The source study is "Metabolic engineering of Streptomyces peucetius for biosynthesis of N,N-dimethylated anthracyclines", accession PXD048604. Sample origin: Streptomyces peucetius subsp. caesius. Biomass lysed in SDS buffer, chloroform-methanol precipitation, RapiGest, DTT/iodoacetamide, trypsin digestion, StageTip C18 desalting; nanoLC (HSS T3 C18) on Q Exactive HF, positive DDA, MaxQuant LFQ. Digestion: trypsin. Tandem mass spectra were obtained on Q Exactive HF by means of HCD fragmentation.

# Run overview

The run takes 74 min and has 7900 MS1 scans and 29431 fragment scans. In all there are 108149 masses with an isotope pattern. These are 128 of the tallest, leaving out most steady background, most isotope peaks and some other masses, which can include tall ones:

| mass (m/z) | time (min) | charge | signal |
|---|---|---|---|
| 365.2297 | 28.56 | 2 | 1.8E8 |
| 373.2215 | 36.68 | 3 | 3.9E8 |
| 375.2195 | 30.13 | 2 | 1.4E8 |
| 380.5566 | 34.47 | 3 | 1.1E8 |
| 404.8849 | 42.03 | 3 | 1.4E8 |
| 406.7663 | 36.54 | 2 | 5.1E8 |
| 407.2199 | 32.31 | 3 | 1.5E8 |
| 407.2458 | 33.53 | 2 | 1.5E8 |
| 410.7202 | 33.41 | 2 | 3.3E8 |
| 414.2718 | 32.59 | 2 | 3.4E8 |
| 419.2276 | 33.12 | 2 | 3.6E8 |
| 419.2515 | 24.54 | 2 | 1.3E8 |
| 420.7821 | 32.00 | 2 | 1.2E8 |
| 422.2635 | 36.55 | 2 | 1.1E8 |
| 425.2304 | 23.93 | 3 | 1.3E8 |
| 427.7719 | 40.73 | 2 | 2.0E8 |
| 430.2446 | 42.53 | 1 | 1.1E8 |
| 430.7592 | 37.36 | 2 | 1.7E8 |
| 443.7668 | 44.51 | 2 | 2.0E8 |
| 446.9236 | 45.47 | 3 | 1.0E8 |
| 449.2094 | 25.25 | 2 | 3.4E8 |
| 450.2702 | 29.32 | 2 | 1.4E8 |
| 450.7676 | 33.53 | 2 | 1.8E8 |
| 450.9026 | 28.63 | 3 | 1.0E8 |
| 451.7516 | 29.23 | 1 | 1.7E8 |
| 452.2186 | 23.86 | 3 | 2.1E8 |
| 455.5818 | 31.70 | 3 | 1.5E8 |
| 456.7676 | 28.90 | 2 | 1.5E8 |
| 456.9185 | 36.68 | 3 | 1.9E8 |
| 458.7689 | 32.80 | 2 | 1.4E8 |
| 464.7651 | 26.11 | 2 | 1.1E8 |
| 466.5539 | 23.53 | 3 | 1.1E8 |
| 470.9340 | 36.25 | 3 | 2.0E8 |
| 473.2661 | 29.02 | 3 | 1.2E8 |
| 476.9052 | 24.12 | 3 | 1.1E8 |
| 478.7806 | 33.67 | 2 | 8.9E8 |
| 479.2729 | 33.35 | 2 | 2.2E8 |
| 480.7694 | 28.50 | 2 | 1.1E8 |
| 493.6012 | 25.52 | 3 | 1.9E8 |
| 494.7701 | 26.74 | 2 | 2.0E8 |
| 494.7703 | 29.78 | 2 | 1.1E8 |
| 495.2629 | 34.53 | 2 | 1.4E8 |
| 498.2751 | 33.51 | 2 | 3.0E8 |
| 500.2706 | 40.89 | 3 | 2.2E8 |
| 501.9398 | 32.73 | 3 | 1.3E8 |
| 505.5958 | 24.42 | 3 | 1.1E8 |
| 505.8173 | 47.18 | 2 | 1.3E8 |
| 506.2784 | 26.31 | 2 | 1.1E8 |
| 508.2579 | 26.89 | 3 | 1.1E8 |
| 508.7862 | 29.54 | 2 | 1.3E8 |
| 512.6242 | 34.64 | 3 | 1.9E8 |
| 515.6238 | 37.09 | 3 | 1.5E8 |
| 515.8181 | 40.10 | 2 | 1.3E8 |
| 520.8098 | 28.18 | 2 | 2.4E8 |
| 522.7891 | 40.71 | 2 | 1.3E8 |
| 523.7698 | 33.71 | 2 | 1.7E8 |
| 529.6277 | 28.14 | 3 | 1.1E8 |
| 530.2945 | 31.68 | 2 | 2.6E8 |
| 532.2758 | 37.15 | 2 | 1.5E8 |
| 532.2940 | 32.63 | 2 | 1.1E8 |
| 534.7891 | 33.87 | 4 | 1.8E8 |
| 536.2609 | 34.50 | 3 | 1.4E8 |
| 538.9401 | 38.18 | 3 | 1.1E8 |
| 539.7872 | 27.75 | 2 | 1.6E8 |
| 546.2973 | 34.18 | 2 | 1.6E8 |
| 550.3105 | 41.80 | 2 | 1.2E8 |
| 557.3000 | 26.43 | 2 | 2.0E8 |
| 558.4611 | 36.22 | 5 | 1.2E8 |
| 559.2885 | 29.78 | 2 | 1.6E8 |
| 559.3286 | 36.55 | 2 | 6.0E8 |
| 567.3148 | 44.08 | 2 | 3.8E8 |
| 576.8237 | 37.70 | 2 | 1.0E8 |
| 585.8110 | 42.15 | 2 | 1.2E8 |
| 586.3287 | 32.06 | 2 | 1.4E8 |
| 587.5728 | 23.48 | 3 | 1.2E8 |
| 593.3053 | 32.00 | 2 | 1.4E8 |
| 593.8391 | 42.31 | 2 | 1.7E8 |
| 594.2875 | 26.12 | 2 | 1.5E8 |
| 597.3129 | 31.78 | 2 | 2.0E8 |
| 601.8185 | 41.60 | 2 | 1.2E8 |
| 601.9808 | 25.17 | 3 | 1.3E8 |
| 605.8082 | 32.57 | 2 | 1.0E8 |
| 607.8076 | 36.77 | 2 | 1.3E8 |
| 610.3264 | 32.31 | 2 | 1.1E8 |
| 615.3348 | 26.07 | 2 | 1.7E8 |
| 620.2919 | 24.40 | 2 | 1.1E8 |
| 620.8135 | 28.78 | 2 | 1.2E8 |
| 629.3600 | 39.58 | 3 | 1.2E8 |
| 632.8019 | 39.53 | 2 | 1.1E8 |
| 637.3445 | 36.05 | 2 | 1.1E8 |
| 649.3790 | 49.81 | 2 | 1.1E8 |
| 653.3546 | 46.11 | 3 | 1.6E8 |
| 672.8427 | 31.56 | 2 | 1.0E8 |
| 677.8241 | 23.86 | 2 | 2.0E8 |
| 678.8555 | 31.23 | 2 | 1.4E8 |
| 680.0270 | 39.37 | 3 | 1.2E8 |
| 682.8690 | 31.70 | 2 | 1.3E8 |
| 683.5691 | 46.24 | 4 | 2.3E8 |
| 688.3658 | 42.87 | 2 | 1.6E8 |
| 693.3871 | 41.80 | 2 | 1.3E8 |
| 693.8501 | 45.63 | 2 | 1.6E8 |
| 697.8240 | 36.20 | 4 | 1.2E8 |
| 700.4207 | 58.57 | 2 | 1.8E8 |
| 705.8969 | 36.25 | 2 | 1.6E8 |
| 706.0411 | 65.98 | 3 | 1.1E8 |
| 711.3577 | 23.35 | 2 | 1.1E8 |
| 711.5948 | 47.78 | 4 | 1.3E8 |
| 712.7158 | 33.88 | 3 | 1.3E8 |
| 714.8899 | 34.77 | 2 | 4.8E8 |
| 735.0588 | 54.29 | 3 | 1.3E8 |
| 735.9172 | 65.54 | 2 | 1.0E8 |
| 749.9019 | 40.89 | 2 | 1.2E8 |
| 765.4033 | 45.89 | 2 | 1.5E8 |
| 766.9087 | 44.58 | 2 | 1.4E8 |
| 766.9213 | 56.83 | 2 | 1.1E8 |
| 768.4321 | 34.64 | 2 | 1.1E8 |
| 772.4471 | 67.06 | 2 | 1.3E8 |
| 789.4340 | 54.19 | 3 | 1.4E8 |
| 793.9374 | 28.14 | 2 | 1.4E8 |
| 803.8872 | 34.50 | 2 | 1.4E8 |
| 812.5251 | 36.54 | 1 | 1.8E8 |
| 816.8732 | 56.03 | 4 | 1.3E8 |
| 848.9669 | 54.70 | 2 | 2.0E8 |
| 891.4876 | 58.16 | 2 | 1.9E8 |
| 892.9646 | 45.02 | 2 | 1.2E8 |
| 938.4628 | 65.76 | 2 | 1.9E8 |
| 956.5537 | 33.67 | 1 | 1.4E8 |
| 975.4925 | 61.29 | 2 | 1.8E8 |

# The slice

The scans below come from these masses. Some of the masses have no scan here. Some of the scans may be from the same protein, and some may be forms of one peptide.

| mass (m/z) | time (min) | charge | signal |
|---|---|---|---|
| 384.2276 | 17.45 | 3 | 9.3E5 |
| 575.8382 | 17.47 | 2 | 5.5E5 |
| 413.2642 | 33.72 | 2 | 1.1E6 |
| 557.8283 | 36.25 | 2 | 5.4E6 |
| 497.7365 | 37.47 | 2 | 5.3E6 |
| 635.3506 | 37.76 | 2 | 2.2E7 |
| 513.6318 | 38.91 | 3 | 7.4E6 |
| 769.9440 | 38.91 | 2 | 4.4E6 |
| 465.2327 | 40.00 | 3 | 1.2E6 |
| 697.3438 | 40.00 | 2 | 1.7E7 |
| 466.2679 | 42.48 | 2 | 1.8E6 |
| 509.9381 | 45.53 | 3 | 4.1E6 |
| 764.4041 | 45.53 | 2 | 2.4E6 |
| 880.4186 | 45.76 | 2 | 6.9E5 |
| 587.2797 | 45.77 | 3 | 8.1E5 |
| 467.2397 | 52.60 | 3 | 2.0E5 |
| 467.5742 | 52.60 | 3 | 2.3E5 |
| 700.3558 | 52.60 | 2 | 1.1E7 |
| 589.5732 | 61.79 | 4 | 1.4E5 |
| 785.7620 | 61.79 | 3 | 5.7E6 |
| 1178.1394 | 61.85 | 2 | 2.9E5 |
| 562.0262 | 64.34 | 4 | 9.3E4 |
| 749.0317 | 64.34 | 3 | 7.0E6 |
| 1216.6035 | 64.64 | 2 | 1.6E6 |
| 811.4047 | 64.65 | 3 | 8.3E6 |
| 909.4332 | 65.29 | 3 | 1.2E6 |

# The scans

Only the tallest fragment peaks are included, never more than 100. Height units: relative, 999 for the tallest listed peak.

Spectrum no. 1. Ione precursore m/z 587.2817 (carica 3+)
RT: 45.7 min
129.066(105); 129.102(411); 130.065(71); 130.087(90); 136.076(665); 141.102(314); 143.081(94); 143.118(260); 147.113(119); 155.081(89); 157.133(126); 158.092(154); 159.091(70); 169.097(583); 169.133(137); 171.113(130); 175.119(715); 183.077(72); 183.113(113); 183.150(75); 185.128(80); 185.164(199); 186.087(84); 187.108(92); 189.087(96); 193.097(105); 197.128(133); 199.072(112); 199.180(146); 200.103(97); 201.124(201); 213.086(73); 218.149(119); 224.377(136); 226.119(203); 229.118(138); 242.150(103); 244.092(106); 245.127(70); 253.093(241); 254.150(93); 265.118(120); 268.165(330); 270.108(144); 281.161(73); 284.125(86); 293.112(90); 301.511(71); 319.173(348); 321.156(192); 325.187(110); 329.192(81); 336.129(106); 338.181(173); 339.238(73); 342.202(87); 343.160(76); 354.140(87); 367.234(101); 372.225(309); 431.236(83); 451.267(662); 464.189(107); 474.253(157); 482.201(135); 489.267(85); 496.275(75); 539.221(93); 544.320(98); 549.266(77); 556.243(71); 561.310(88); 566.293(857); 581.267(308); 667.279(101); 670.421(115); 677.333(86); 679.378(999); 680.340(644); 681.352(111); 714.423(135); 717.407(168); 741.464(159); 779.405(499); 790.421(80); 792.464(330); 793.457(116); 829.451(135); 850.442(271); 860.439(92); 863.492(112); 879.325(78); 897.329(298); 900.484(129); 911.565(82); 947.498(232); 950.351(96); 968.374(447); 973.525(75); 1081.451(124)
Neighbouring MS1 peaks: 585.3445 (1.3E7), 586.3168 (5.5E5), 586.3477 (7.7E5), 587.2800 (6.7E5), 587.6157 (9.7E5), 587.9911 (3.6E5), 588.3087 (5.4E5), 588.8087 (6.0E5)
Annotated peaks:
y1 175.119
y2 338.181
y3 451.267
y4 566.293
y5 679.378
y6 792.464
y7 863.492
b2 253.093
b3 354.140
b4 482.201
b5 539.221
b6 667.279
b8 897.329
b9 968.374
b10 1081.451
y1-NH3 158.092
y2-NH3 321.156
y4-NH3 549.266
b3-H2O 336.129
b4-H2O 464.189
b8-H2O 879.325
b9-H2O 950.351
internal LLD 342.202
imm. Y 136.076
Candidates, best first:
1. DHTQGQDDALLDIYR, probability 99%
Protein: DNA-directed RNA polymerase subunit beta (rpoB, A0ABY6IC83)

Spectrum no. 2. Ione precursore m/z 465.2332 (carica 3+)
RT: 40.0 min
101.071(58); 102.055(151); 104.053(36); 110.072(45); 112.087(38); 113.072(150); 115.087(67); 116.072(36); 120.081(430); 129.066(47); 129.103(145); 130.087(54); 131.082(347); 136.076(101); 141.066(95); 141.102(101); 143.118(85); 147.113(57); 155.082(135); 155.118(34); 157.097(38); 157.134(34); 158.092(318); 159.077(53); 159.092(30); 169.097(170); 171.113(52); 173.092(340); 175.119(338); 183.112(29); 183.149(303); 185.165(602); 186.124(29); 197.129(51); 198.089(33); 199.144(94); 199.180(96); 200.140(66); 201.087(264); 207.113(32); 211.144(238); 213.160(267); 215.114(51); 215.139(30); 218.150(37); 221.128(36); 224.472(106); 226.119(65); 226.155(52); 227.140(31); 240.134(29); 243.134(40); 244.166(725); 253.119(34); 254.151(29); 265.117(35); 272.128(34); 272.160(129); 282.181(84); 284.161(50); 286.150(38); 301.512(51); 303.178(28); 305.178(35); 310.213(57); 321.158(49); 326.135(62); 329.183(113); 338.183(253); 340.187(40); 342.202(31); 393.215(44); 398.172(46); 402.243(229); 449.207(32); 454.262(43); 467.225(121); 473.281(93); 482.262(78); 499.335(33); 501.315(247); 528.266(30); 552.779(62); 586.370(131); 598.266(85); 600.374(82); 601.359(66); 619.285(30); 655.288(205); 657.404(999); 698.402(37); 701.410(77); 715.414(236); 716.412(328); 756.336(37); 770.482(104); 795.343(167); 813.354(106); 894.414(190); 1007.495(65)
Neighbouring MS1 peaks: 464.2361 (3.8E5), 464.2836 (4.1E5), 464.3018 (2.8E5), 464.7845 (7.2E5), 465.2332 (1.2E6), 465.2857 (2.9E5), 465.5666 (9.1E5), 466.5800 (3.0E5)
Annotated peaks:
y1 175.119
y2 338.183
y3 467.225
y4 598.266
y5 655.288
y6 756.336
y7 813.354
b2 201.087
b5 482.262
y1-NH3 158.092
y2-NH3 321.158
y7-H2O 795.343
y8-H2O 894.414
y9-H2O 1007.495
y10-H2O++ 552.779
a2 173.092
internal APL 282.181
internal PLV 310.213
imm. E 102.055
imm. M 104.053
imm. R-NH3 112.087
imm. Y 136.076
Candidates, best first:
1. AEAPLVGTGMEYR, probability 99%
Protein: DNA-directed RNA polymerase subunit beta (rpoB, A0ABY6IC83)

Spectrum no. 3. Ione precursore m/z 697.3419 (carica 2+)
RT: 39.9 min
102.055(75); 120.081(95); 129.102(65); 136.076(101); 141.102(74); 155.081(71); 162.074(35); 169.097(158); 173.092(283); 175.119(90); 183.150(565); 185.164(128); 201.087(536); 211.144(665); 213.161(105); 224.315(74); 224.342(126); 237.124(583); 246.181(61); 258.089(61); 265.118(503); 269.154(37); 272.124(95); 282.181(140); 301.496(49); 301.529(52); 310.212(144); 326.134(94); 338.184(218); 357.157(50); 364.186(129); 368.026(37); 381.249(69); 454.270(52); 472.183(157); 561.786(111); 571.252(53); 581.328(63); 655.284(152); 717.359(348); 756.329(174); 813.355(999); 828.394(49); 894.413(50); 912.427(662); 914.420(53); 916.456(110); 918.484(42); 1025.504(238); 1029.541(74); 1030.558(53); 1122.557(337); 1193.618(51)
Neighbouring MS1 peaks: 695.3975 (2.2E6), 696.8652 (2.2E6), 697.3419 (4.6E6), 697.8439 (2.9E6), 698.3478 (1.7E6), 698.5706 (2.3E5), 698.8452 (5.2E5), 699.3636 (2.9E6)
Same neutral mass as scan 2, in a different charge state and at about the same time. The peaks in common include that scan's b2, y1, y2, y5, y6 and y7.
Annotated peaks:
y1 175.119
y2 338.184
y5 655.284
y6 756.329
y7 813.355
y8 912.427
y9 1025.504
y10 1122.557
y10++ 561.786
y11 1193.618
b2 201.087
b3 272.124
b6 581.328
y8-H2O 894.413
a2 173.092
internal AP-CO 141.102
internal AP 169.097
internal PL-CO 183.150
internal LV-CO 185.164
internal PL 211.144
internal LV 213.161
internal APL 282.181
internal PLV 310.212
internal APLV 381.249
imm. E 102.055
imm. Y 136.076
Candidates, best first:
1. AEAPLVGTGMEYR, probability 99%
Protein: DNA-directed RNA polymerase subunit beta (rpoB, A0ABY6IC83)

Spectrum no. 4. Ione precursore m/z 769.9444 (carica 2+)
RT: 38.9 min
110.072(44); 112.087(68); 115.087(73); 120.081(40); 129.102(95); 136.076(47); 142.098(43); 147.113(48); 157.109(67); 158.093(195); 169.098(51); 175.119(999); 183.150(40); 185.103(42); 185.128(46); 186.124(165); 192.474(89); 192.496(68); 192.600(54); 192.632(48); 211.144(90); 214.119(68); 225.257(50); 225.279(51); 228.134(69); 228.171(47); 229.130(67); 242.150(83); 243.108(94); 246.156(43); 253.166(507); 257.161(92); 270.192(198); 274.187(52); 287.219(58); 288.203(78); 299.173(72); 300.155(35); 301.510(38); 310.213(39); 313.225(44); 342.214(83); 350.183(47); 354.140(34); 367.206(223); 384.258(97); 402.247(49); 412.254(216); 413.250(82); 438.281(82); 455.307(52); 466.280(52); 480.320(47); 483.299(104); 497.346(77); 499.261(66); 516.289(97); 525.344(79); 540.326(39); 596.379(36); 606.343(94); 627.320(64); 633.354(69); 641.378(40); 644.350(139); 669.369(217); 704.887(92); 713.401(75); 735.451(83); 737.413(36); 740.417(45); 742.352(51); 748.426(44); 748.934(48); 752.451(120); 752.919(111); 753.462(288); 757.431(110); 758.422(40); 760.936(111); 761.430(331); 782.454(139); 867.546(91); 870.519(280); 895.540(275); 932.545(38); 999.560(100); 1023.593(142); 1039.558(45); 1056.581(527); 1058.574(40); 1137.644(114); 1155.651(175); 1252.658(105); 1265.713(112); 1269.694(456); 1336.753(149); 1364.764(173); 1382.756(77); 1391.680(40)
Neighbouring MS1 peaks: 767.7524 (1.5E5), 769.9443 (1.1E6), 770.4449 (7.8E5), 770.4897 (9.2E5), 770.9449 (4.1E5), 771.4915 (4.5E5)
Annotated peaks:
y1 175.119
y2 274.187
y3 402.247
y4 516.289
y5 644.350
y6 757.431
y7 870.519
y8 999.560
y9 1056.581
y10 1155.651
y11 1269.694
y12++ 713.401
b2 270.192
b4 483.299
b5 540.326
b6 669.369
b7 782.454
b8 895.540
b9 1023.593
b10 1137.644
b11 1265.713
b11++ 633.354
b12 1364.764
y1-H2O 157.109
y1-NH3 158.093
y2-NH3 257.161
y4-NH3 499.261
y5-NH3 627.320
y9-NH3 1039.558
y11-NH3 1252.658
y12-NH3++ 704.887
b2-NH3 253.166
b3-NH3 367.206
b4-NH3 466.280
a4 455.307
a6 641.378
a8 867.546
precursor-H2O++ 760.936
precursor-NH3++ 761.430
internal NV-CO 186.124
internal NV 214.119
internal QV 228.134
internal IQ 242.150
internal QN 243.108
internal GEL 300.155
imm. R-NH3 112.087
Candidates, best first:
1. LRNVGELIQNQVR, probability 99%
Protein: DNA-directed RNA polymerase subunit beta (rpoB, A0ABY6IC83)

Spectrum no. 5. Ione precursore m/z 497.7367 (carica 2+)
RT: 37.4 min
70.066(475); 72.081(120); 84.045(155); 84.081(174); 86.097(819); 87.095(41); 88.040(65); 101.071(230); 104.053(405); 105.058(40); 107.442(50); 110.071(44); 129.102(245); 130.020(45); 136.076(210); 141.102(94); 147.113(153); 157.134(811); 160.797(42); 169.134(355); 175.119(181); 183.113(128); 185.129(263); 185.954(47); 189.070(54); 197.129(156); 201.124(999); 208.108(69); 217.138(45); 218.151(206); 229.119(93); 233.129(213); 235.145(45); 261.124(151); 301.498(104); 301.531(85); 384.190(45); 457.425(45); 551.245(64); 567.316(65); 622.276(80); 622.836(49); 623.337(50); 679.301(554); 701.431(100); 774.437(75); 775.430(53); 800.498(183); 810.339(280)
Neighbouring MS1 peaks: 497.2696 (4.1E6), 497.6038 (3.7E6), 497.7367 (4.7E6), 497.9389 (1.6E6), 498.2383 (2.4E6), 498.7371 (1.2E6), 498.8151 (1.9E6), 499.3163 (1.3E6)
Annotated peaks:
y1 175.119
y4 551.245
y5 622.276
y6 679.301
y7 810.339
b2 185.129
a2 157.134
imm. L/I 86.097
imm. M 104.053
imm. M isotope 105.058
Candidates, best first:
1. ALMGANMMR, probability 99%
Protein: DNA-directed RNA polymerase subunit beta (rpoB, A0ABY6IC83)

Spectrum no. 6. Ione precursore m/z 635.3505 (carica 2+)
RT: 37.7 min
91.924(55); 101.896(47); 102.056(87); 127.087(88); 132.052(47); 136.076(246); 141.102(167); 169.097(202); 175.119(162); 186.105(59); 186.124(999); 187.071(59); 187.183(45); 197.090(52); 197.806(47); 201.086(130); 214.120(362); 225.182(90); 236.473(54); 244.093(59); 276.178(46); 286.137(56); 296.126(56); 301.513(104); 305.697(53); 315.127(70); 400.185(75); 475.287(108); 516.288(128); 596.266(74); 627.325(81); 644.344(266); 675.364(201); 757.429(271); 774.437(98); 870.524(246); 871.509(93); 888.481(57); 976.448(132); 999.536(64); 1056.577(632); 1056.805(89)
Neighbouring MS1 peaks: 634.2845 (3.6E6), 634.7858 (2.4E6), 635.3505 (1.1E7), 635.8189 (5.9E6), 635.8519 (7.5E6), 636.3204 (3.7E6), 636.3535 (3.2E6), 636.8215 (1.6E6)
Against scan 4, the neutral mass is about 269.19 Da lighter. Recurring here: that scan's y1, y4, y5, y6, y7 and y9. Moved by the same mass: that scan's b6 to 400.185 (b4 here).
Annotated peaks:
y1 175.119
y4 516.288
y5 644.344
y6 757.429
y7 870.524
y9 1056.577
b2 214.120
b4 400.185
y5-NH3 627.325
b2-NH3 197.090
a2 186.124
internal GE 187.071
internal VGE 286.137
imm. E 102.056
Candidates, best first:
1. NVGELIQNQVR, probability 99%
Protein: DNA-directed RNA polymerase subunit beta (rpoB, A0ABY6IC83)

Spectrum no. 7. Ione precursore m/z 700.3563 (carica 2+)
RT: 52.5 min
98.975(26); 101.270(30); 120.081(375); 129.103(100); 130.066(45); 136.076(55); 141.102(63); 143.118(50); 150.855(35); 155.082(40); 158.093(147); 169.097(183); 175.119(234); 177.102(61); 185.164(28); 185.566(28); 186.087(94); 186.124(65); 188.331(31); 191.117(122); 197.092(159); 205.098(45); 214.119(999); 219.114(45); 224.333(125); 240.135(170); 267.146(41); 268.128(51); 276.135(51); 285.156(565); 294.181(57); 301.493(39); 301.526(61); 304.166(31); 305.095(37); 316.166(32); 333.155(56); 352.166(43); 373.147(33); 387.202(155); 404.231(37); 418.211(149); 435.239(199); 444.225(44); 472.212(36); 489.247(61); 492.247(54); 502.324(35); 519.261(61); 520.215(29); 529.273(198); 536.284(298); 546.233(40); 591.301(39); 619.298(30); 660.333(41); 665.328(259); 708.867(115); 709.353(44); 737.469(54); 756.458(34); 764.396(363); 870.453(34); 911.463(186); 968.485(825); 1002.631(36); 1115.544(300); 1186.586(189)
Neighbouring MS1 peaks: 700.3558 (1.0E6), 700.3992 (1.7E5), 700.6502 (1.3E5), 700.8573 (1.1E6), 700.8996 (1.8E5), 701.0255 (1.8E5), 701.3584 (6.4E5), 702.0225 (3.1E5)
Annotated peaks:
y1 175.119
y3 435.239
y4 536.284
y5 665.328
y6 764.396
y7 911.463
y8 968.485
y9 1115.544
y10 1186.586
b2 214.119
b3 285.156
b5 489.247
y1-NH3 158.093
y3-NH3 418.211
y4-NH3 519.261
b2-NH3 197.092
b3-H2O 267.146
b3-NH3 268.128
a2 186.124
internal FG-CO 177.102
internal NA 186.087
internal AF-CO 191.117
internal FG 205.098
internal AF 219.114
internal AFG 276.135
internal GFV 304.166
internal NAF 333.155
internal FGF 352.166
imm. F 120.081
imm. Y 136.076
Candidates, best first:
1. VNAFGFVETPYR, probability 99%
Protein: DNA-directed RNA polymerase subunit beta (rpoB, A0ABY6IC83)

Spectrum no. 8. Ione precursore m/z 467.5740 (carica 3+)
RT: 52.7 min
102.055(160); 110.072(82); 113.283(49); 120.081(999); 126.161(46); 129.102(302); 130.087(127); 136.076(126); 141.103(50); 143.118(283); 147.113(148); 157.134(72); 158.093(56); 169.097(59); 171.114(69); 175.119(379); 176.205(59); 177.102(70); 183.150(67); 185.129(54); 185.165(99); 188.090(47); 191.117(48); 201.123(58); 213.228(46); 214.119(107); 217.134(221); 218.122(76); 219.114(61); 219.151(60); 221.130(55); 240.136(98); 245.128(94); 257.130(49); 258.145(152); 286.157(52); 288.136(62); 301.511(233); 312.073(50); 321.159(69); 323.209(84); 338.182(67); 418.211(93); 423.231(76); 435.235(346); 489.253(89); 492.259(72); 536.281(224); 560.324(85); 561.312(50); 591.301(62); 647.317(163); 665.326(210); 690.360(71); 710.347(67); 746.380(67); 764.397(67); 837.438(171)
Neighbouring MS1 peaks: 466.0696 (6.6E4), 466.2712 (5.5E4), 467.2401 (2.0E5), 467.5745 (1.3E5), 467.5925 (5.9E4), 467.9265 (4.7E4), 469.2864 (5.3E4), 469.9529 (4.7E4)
Annotated peaks:
y1 175.119
y2 338.182
y3 435.235
y3++ 218.122
y4 536.281
y5 665.326
y6 764.397
b2 214.119
y1-NH3 158.093
y2-NH3 321.159
y3-NH3 418.211
y5-H2O 647.317
y6-H2O 746.380
internal AF-CO 191.117
internal AF 219.114
imm. E 102.055
imm. F 120.081
imm. Y 136.076
Candidates, best first:
1. VNAFGFVETPYR at M+1, probability 99%
Protein: DNA-directed RNA polymerase subunit beta (rpoB, A0ABY6IC83)

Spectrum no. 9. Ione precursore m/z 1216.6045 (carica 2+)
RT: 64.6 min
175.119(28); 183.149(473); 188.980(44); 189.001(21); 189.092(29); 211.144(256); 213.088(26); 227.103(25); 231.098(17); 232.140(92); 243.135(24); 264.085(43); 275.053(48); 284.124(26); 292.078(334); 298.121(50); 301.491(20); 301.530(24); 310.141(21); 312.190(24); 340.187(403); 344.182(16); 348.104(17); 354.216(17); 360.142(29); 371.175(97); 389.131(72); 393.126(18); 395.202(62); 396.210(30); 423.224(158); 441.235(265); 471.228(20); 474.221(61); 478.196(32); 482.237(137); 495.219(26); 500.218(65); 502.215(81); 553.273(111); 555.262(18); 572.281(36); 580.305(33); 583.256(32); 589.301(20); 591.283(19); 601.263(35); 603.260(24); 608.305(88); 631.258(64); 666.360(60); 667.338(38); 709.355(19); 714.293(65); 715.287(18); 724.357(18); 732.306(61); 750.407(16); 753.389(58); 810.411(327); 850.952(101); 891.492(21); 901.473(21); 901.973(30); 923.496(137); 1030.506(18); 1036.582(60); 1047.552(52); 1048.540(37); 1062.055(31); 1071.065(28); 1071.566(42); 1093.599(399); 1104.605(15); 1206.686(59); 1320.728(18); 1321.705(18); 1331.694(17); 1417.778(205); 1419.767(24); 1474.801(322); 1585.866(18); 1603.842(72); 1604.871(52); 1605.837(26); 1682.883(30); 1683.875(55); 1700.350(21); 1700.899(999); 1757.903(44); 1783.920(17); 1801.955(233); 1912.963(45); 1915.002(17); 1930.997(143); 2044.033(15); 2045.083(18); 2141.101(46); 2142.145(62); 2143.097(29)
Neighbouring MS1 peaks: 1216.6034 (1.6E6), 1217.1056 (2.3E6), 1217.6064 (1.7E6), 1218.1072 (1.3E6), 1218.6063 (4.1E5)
Annotated peaks:
y1 175.119
y2 232.140
y3 395.202
y4 482.237
y5 553.273
y6 666.360
y7 753.389
y8 810.411
y9 923.496
y10 1036.582
y11 1093.599
y12 1206.686
y13 1320.728
y14 1417.778
y15 1474.801
y16 1603.842
y17 1700.899
y17++ 850.952
y18 1801.955
y18++ 901.473
y19 1930.997
y21++ 1071.065
b2 292.078
b3 389.131
b4 502.215
b5 631.258
b6 732.306
y17-H2O 1682.883
y17-NH3 1683.875
y18-H2O 1783.920
y19-H2O 1912.963
y21-H2O++ 1062.055
b6-H2O 714.293
a2 264.085
a4 474.221
a5 603.260
internal PI-CO 183.149
internal PI 211.144
internal ET-H2O 213.088
internal PE 227.103
internal ET 231.098
internal IE 243.135
internal PEG 284.124
internal PIE 340.187
internal IET 344.182
internal C(+57.02)PI 371.175
internal PIET 441.235
internal PEGPN 495.219
internal C(+57.02)PIE 500.218
internal PEGPNI 608.305
y18++ isotope 901.973
y21++ isotope 1071.566
Candidates, best first:
1. MC(+57.02)PIETPEGPNIGLIGSLASYGR, probability 99%
Protein: DNA-directed RNA polymerase subunit beta (rpoB, A0ABY6IC83)

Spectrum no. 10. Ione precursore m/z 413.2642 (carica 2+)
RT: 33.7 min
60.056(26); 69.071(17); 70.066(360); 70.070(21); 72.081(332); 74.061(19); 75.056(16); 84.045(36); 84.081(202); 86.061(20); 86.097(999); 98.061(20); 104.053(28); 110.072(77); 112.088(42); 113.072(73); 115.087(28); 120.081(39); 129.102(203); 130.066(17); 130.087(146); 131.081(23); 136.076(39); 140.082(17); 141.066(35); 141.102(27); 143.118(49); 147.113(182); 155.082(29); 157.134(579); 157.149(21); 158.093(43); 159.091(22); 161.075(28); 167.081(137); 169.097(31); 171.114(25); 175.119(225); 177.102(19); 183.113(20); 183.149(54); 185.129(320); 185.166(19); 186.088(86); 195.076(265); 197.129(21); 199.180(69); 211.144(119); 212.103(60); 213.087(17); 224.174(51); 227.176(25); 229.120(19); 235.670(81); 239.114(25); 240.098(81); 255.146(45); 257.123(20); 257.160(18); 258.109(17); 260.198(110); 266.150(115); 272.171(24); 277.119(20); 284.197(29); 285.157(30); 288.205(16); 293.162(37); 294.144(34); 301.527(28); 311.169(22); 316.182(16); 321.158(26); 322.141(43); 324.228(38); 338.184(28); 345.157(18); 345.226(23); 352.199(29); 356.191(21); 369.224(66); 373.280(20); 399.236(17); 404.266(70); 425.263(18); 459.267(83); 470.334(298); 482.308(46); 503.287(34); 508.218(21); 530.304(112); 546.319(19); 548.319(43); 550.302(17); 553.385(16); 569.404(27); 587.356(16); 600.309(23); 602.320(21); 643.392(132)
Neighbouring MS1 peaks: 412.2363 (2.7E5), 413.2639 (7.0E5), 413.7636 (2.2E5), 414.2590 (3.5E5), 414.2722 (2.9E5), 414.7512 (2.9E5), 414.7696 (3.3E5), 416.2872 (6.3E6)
Annotated peaks:
y1 147.113
y2 260.198
y3 373.280
y4 470.334
y4++ 235.670
y5 569.404
b1 186.088
b2 257.123
b3 356.191
y1-H2O 129.102
y1-NH3 130.087
b2-H2O 239.114
b2-NH3 240.098
b3-H2O 338.184
b5-H2O 548.319
a1 158.093
internal PLI 324.228
imm. P 70.066
imm. V 72.081
imm. Q-NH3 84.045
imm. K-NH3 84.081
imm. L/I 86.097
Candidates, best first:
1. (+57.02)-QAVPLIK, probability 80%
Protein: DNA-directed RNA polymerase subunit beta (rpoB, A0ABY6IC83), if the peptide is right

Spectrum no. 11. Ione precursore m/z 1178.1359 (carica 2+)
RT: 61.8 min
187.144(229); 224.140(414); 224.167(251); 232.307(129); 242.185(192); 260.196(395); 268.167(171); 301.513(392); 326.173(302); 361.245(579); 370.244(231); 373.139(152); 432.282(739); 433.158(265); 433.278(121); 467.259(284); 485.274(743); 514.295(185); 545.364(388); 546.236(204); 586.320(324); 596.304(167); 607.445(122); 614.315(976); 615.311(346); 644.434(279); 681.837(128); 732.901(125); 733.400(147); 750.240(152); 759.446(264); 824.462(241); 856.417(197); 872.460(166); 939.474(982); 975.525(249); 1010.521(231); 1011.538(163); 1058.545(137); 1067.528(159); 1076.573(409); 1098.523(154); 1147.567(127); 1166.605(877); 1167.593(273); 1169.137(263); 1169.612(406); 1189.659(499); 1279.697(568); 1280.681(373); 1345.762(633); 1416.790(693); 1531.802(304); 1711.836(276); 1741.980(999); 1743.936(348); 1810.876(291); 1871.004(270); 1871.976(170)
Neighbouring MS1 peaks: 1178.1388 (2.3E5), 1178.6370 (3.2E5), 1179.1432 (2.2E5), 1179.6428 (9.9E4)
Annotated peaks:
y2 260.196
y3 361.245
y4 432.282
y5 545.364
y6 644.434
y7 759.446
y9 975.525
y10 1076.573
y11 1189.659
y13 1345.762
y14 1416.790
y15 1531.802
y17 1741.980
y18 1871.004
b2 242.185
b4 370.244
b5 485.274
b6 614.315
b8 824.462
b9 939.474
b10 1010.521
b11 1067.528
b12 1166.605
b13 1279.697
b17 1711.836
b17++ 856.417
b18 1810.876
b5-H2O 467.259
b6-H2O 596.304
a6 586.320
precursor-H2O++ 1169.137
precursor-NH3++ 1169.612
internal PLD 326.173
internal TTDD 433.158
Candidates, best first:
1. KLGADEPLDAGVLTTDDVIATIK, probability 99%
Protein: DNA-directed RNA polymerase subunit beta (rpoB, A0ABY6IC83)

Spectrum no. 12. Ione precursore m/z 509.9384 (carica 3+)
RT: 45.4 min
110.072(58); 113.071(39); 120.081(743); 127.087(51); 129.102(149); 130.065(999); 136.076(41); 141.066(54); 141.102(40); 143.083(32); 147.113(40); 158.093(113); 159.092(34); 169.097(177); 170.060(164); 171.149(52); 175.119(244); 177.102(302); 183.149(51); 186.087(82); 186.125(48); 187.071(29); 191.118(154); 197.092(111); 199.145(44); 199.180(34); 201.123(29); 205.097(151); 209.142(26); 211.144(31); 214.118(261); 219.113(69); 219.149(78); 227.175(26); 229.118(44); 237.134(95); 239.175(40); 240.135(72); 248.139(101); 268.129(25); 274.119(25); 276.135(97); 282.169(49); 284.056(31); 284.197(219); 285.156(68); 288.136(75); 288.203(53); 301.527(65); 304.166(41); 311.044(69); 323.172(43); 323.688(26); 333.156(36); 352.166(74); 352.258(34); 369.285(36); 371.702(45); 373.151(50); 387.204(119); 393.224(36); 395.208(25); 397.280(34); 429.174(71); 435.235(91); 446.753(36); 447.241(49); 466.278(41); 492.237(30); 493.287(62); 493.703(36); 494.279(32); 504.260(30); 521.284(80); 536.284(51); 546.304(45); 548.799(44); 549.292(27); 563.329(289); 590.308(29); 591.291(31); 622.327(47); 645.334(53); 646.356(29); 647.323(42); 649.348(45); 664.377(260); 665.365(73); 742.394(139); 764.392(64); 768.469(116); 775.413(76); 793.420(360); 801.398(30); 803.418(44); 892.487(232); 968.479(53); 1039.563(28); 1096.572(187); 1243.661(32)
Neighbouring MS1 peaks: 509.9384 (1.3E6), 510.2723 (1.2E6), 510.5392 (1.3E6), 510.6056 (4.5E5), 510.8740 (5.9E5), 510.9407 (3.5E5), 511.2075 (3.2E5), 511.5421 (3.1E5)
Against scan 7, the neutral mass is about 128.10 Da heavier. Shared peaks include that scan's b2 and b3. Moved by the same mass: scan 7's y3 to 563.329 (y4 here), y4 to 664.377 (y5 here), y5 to 793.420 (y6 here), y6 to 892.487 (y7 here), y7 to 1039.563 (y8 here).
Annotated peaks:
y1 147.113
y3 466.278
y4 563.329
y4++ 282.169
y5 664.377
y6 793.420
y7 892.487
y7++ 446.753
y8 1039.563
y9 1096.572
y9++ 548.799
y10 1243.661
y10++ 622.327
b2 214.118
b3 285.156
y1-H2O 129.102
y4-NH3 546.304
y5-H2O++ 323.688
y6-H2O 775.413
b2-NH3 197.092
b3-NH3 268.129
a2 186.125
precursor-NH3+++ 504.260
internal AFG 276.135
internal GFV 304.166
internal NAF 333.156
internal FGF 352.166
imm. F 120.081
imm. Y 136.076
Candidates, best first:
1. VNAFGFVETPYRK, probability 99%
Protein: DNA-directed RNA polymerase subunit beta (rpoB, A0ABY6IC83)

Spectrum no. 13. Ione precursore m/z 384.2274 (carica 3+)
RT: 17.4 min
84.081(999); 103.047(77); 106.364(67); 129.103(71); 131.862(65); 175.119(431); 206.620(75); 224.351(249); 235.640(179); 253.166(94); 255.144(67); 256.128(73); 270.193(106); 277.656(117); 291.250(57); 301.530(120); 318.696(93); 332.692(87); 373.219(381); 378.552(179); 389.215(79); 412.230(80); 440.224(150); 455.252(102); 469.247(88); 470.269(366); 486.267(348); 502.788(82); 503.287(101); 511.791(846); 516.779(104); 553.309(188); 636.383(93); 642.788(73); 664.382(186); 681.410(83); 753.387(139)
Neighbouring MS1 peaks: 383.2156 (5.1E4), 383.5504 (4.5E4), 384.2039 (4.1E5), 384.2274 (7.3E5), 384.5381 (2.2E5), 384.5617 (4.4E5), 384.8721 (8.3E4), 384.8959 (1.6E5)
Annotated peaks:
y1 175.119
y3 373.219
y4 470.269
y4++ 235.640
y7 753.387
y8++ 455.252
y9++ 511.791
b6 681.410
y9-H2O++ 502.788
y9-NH3++ 503.287
b6-NH3 664.382
b6-NH3++ 332.692
precursor-NH3+++ 378.552
internal LR 270.193
internal RPGE 440.224
imm. K-NH3 84.081
Candidates, best first:
1. KLRPGEPPTR, probability 99%
Protein: DNA-directed RNA polymerase subunit beta (rpoB, A0ABY6IC83)

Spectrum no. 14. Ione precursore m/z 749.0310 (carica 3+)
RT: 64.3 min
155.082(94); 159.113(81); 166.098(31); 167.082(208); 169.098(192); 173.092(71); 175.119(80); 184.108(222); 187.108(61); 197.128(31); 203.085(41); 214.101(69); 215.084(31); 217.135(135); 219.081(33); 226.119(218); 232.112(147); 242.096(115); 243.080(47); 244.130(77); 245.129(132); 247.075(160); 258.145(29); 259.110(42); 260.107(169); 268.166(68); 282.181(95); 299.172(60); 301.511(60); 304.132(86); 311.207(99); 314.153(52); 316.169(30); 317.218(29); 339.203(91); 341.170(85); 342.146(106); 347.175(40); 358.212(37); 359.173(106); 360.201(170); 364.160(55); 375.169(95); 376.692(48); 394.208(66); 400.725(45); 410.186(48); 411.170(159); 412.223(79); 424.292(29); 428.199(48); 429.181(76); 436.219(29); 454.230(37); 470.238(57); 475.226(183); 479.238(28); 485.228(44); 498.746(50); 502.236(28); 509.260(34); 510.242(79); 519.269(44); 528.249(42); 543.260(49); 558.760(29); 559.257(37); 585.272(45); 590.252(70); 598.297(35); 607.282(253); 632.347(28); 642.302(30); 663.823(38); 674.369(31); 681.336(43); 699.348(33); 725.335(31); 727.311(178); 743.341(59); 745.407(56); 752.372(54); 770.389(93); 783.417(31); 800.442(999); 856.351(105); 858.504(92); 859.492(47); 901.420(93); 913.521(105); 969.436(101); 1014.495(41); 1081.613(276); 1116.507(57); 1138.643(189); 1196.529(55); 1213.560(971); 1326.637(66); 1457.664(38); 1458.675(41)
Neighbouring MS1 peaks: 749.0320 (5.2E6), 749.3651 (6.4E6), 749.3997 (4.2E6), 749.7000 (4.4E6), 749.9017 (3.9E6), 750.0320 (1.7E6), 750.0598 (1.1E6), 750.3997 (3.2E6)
Annotated peaks:
y1 175.119
y3 360.201
y4 475.226
y5 590.252
y6 727.311
y6++ 364.160
y7 856.351
y8 969.436
y8++ 485.228
y9 1116.507
y9++ 558.760
y10 1213.560
y10++ 607.282
y11 1326.637
y11++ 663.823
y12 1457.664
b2 260.107
b3 359.173
y10-NH3 1196.529
b2-H2O 242.096
b2-NH3 243.080
b3-H2O 341.170
b3-NH3 342.146
b4-H2O 428.199
b4-NH3 429.181
b5-NH3 528.249
b6-H2O 598.297
b7-H2O 699.348
b8-H2O 770.389
b9-H2O 901.420
b10-H2O 1014.495
a2 232.112
internal ATA-H2O 226.119
internal ATA 244.130
internal SVA 258.145
internal TAM 304.132
internal AMI 316.169
internal IPF 358.212
internal ATAM 375.169
y9++ isotope 559.257
y12 isotope 1458.675
Candidates, best first:
1. QMVSVATAMIPFLEHDDANR, probability 99%
Protein: DNA-directed RNA polymerase subunit beta (rpoB, A0ABY6IC83)
Probable co-eluting peptide: MDLGPAIPALWSAR [z=2] - b2 247.075, y4 519.269, b6 585.272, y5 632.347, y7 800.442, y8 913.521, y10 1081.613, y11 1138.643

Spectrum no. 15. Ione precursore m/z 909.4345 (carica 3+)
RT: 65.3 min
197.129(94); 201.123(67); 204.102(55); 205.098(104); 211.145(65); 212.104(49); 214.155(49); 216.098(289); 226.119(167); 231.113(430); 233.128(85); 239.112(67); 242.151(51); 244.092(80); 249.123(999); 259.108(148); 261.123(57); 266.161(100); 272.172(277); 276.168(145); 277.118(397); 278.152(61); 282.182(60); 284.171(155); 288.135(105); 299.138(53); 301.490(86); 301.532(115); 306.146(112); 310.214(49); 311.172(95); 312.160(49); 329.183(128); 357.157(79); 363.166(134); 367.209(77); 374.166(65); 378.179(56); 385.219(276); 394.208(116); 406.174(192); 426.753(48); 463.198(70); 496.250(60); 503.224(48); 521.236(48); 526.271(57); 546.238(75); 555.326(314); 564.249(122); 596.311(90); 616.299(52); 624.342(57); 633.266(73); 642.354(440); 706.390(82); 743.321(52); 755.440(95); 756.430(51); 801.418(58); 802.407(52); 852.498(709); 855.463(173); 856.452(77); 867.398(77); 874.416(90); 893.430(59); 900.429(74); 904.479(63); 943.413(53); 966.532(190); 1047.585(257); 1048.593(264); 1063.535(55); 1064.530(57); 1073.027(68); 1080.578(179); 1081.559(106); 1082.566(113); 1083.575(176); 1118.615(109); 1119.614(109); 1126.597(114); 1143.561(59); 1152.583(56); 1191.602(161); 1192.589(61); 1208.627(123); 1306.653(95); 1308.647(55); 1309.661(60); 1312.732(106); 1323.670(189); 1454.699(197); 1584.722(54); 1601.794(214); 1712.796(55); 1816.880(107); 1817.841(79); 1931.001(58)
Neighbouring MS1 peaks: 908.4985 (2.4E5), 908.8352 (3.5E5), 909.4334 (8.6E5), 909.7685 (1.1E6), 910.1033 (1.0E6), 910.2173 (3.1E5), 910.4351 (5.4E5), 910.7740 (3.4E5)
Annotated peaks:
y2 284.171
y3 385.219
y5 555.326
y6 642.354
y7 755.440
y8 852.498
y8++ 426.753
y9 966.532
y10 1080.578
y11 1208.627
y12 1323.670
y13 1454.699
y14 1601.794
y16 1816.880
y19++ 1073.027
b2 277.118
y2-H2O 266.161
y3-H2O 367.209
y6-H2O 624.342
y10-NH3 1063.535
y11-NH3 1191.602
y11-NH3++ 596.311
y12-NH3 1306.653
y14-NH3 1584.722
y15-NH3 1712.796
y16-NH3++ 900.429
y19-NH3++ 1064.530
y21-NH3++ 1143.561
b2-H2O 259.108
b3-H2O 406.174
b4-H2O 463.198
b5-H2O 564.249
a2 249.123
internal LS 201.123
internal FG 205.098
internal PL 211.145
internal NP 212.104
internal QL-CO 214.155
internal SQ 216.098
internal TH 239.112
internal QL 242.151
internal DQ 244.092
internal FGT-H2O 288.135
internal FGT 306.146
internal SQL-H2O 311.172
internal SQL 329.183
internal SQF 363.166
internal GTSQ 374.166
Candidates, best first:
1. EFFGTSQLSQFMDQNNPLSGLTHK, probability 99%
Protein: DNA-directed RNA polymerase subunit beta (rpoB, A0ABY6IC83)

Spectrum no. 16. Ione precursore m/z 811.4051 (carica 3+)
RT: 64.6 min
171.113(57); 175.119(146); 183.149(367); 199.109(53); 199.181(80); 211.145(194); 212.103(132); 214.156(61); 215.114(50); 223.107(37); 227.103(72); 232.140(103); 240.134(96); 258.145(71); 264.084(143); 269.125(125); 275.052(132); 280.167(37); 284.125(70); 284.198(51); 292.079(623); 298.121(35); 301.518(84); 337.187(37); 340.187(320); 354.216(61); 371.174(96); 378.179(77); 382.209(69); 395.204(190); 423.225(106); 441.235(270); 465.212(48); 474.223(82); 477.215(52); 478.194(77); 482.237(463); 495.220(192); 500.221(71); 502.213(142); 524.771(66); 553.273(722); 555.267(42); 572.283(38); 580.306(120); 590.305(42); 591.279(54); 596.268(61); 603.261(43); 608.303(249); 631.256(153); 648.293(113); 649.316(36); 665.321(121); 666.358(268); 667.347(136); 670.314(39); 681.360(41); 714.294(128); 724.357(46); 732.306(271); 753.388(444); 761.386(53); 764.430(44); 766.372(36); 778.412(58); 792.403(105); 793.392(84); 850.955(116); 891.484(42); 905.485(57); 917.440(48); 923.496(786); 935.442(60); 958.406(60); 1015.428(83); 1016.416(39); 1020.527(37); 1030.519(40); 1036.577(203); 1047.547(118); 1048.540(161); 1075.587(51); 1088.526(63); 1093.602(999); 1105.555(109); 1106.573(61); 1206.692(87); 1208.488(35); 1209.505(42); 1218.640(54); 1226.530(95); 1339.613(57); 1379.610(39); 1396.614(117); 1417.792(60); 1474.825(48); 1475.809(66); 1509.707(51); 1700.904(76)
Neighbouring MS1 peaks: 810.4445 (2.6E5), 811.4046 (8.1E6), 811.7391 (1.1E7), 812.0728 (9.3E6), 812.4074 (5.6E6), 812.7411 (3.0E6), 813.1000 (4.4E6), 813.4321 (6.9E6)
Same neutral mass as scan 9, in a different charge state and at about the same time. Shared peaks include that scan's y9, y10, y11, y12, y14, y15, y17 and y17++.
Annotated peaks:
y1 175.119
y2 232.140
y3 395.204
y4 482.237
y5 553.273
y6 666.358
y7 753.388
y9 923.496
y10 1036.577
y11 1093.602
y12 1206.692
y14 1417.792
y15 1474.825
y17 1700.904
y17++ 850.955
b2 292.079
b4 502.213
b5 631.256
b6 732.306
b8 958.406
b9 1015.428
b11 1226.530
b12 1339.613
b13 1396.614
b14 1509.707
y2-NH3 215.114
y3-NH3 378.179
y4-NH3 465.212
y8-H2O 792.403
y8-NH3 793.392
y9-H2O 905.485
y11-H2O 1075.587
b6-H2O 714.294
b11-NH3 1209.505
b13-NH3 1379.610
a2 264.084
a4 474.223
a5 603.261
internal IG 171.113
internal PI-CO 183.149
internal TP 199.109
internal PI 211.145
internal PN 212.103
internal PE 227.103
internal IGS-H2O 240.134
internal IGS 258.145
internal GPN 269.125
internal PEG 284.125
internal IGL 284.198
internal PIE 340.187
internal C(+57.02)PI 371.174
internal GPNI 382.209
internal PIET 441.235
internal PEGPN 495.220
internal C(+57.02)PIE 500.221
internal PEGPNI 608.303
Candidates, best first:
1. MC(+57.02)PIETPEGPNIGLIGSLASYGR, probability 99%
Protein: DNA-directed RNA polymerase subunit beta (rpoB, A0ABY6IC83)

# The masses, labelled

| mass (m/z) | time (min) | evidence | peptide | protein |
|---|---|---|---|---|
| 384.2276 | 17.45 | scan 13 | KLRPGEPPTR | rpoB |
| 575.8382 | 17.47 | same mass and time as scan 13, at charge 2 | KLRPGEPPTR | rpoB |
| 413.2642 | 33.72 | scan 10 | (+57.02)-QAVPLIK (uncertain) | rpoB, if the peptide is right |
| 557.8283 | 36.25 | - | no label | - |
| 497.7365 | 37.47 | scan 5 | ALMGANMMR | rpoB |
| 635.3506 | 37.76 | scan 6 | NVGELIQNQVR | rpoB |
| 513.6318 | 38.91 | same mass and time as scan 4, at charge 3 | LRNVGELIQNQVR | rpoB |
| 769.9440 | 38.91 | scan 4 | LRNVGELIQNQVR | rpoB |
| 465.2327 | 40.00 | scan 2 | AEAPLVGTGMEYR | rpoB |
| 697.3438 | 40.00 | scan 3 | AEAPLVGTGMEYR | rpoB |
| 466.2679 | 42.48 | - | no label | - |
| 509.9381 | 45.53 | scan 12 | VNAFGFVETPYRK | rpoB |
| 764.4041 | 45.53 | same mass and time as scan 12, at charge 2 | VNAFGFVETPYRK | rpoB |
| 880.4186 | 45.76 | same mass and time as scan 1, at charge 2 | DHTQGQDDALLDIYR | rpoB |
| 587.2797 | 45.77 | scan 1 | DHTQGQDDALLDIYR | rpoB |
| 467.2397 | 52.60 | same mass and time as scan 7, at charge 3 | VNAFGFVETPYR | rpoB |
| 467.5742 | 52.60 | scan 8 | VNAFGFVETPYR at M+1 | rpoB |
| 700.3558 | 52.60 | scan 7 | VNAFGFVETPYR | rpoB |
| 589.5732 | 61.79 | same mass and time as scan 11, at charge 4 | KLGADEPLDAGVLTTDDVIATIK | rpoB |
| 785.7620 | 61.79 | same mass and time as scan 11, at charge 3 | KLGADEPLDAGVLTTDDVIATIK | rpoB |
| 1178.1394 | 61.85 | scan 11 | KLGADEPLDAGVLTTDDVIATIK | rpoB |
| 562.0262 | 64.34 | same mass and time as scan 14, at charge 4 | QMVSVATAMIPFLEHDDANR | rpoB |
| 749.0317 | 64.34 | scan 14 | QMVSVATAMIPFLEHDDANR | rpoB |
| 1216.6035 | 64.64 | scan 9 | MC(+57.02)PIETPEGPNIGLIGSLASYGR | rpoB |
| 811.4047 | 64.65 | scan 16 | MC(+57.02)PIETPEGPNIGLIGSLASYGR | rpoB |
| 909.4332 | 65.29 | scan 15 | EFFGTSQLSQFMDQNNPLSGLTHK | rpoB |

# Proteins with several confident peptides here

- Scans 1, 2, 3, 4, 5, 6, 7, 8, 9, 11, 12, 13, 14, 15 and 16: 12 peptides of DNA-directed RNA polymerase subunit beta (rpoB, A0ABY6IC83). These scans cover residues 253-277, 307-329, 364-376, 415-438, 469-504, 571-599 and 607-619 of its 1160 residues. Scan 10 may belong here too.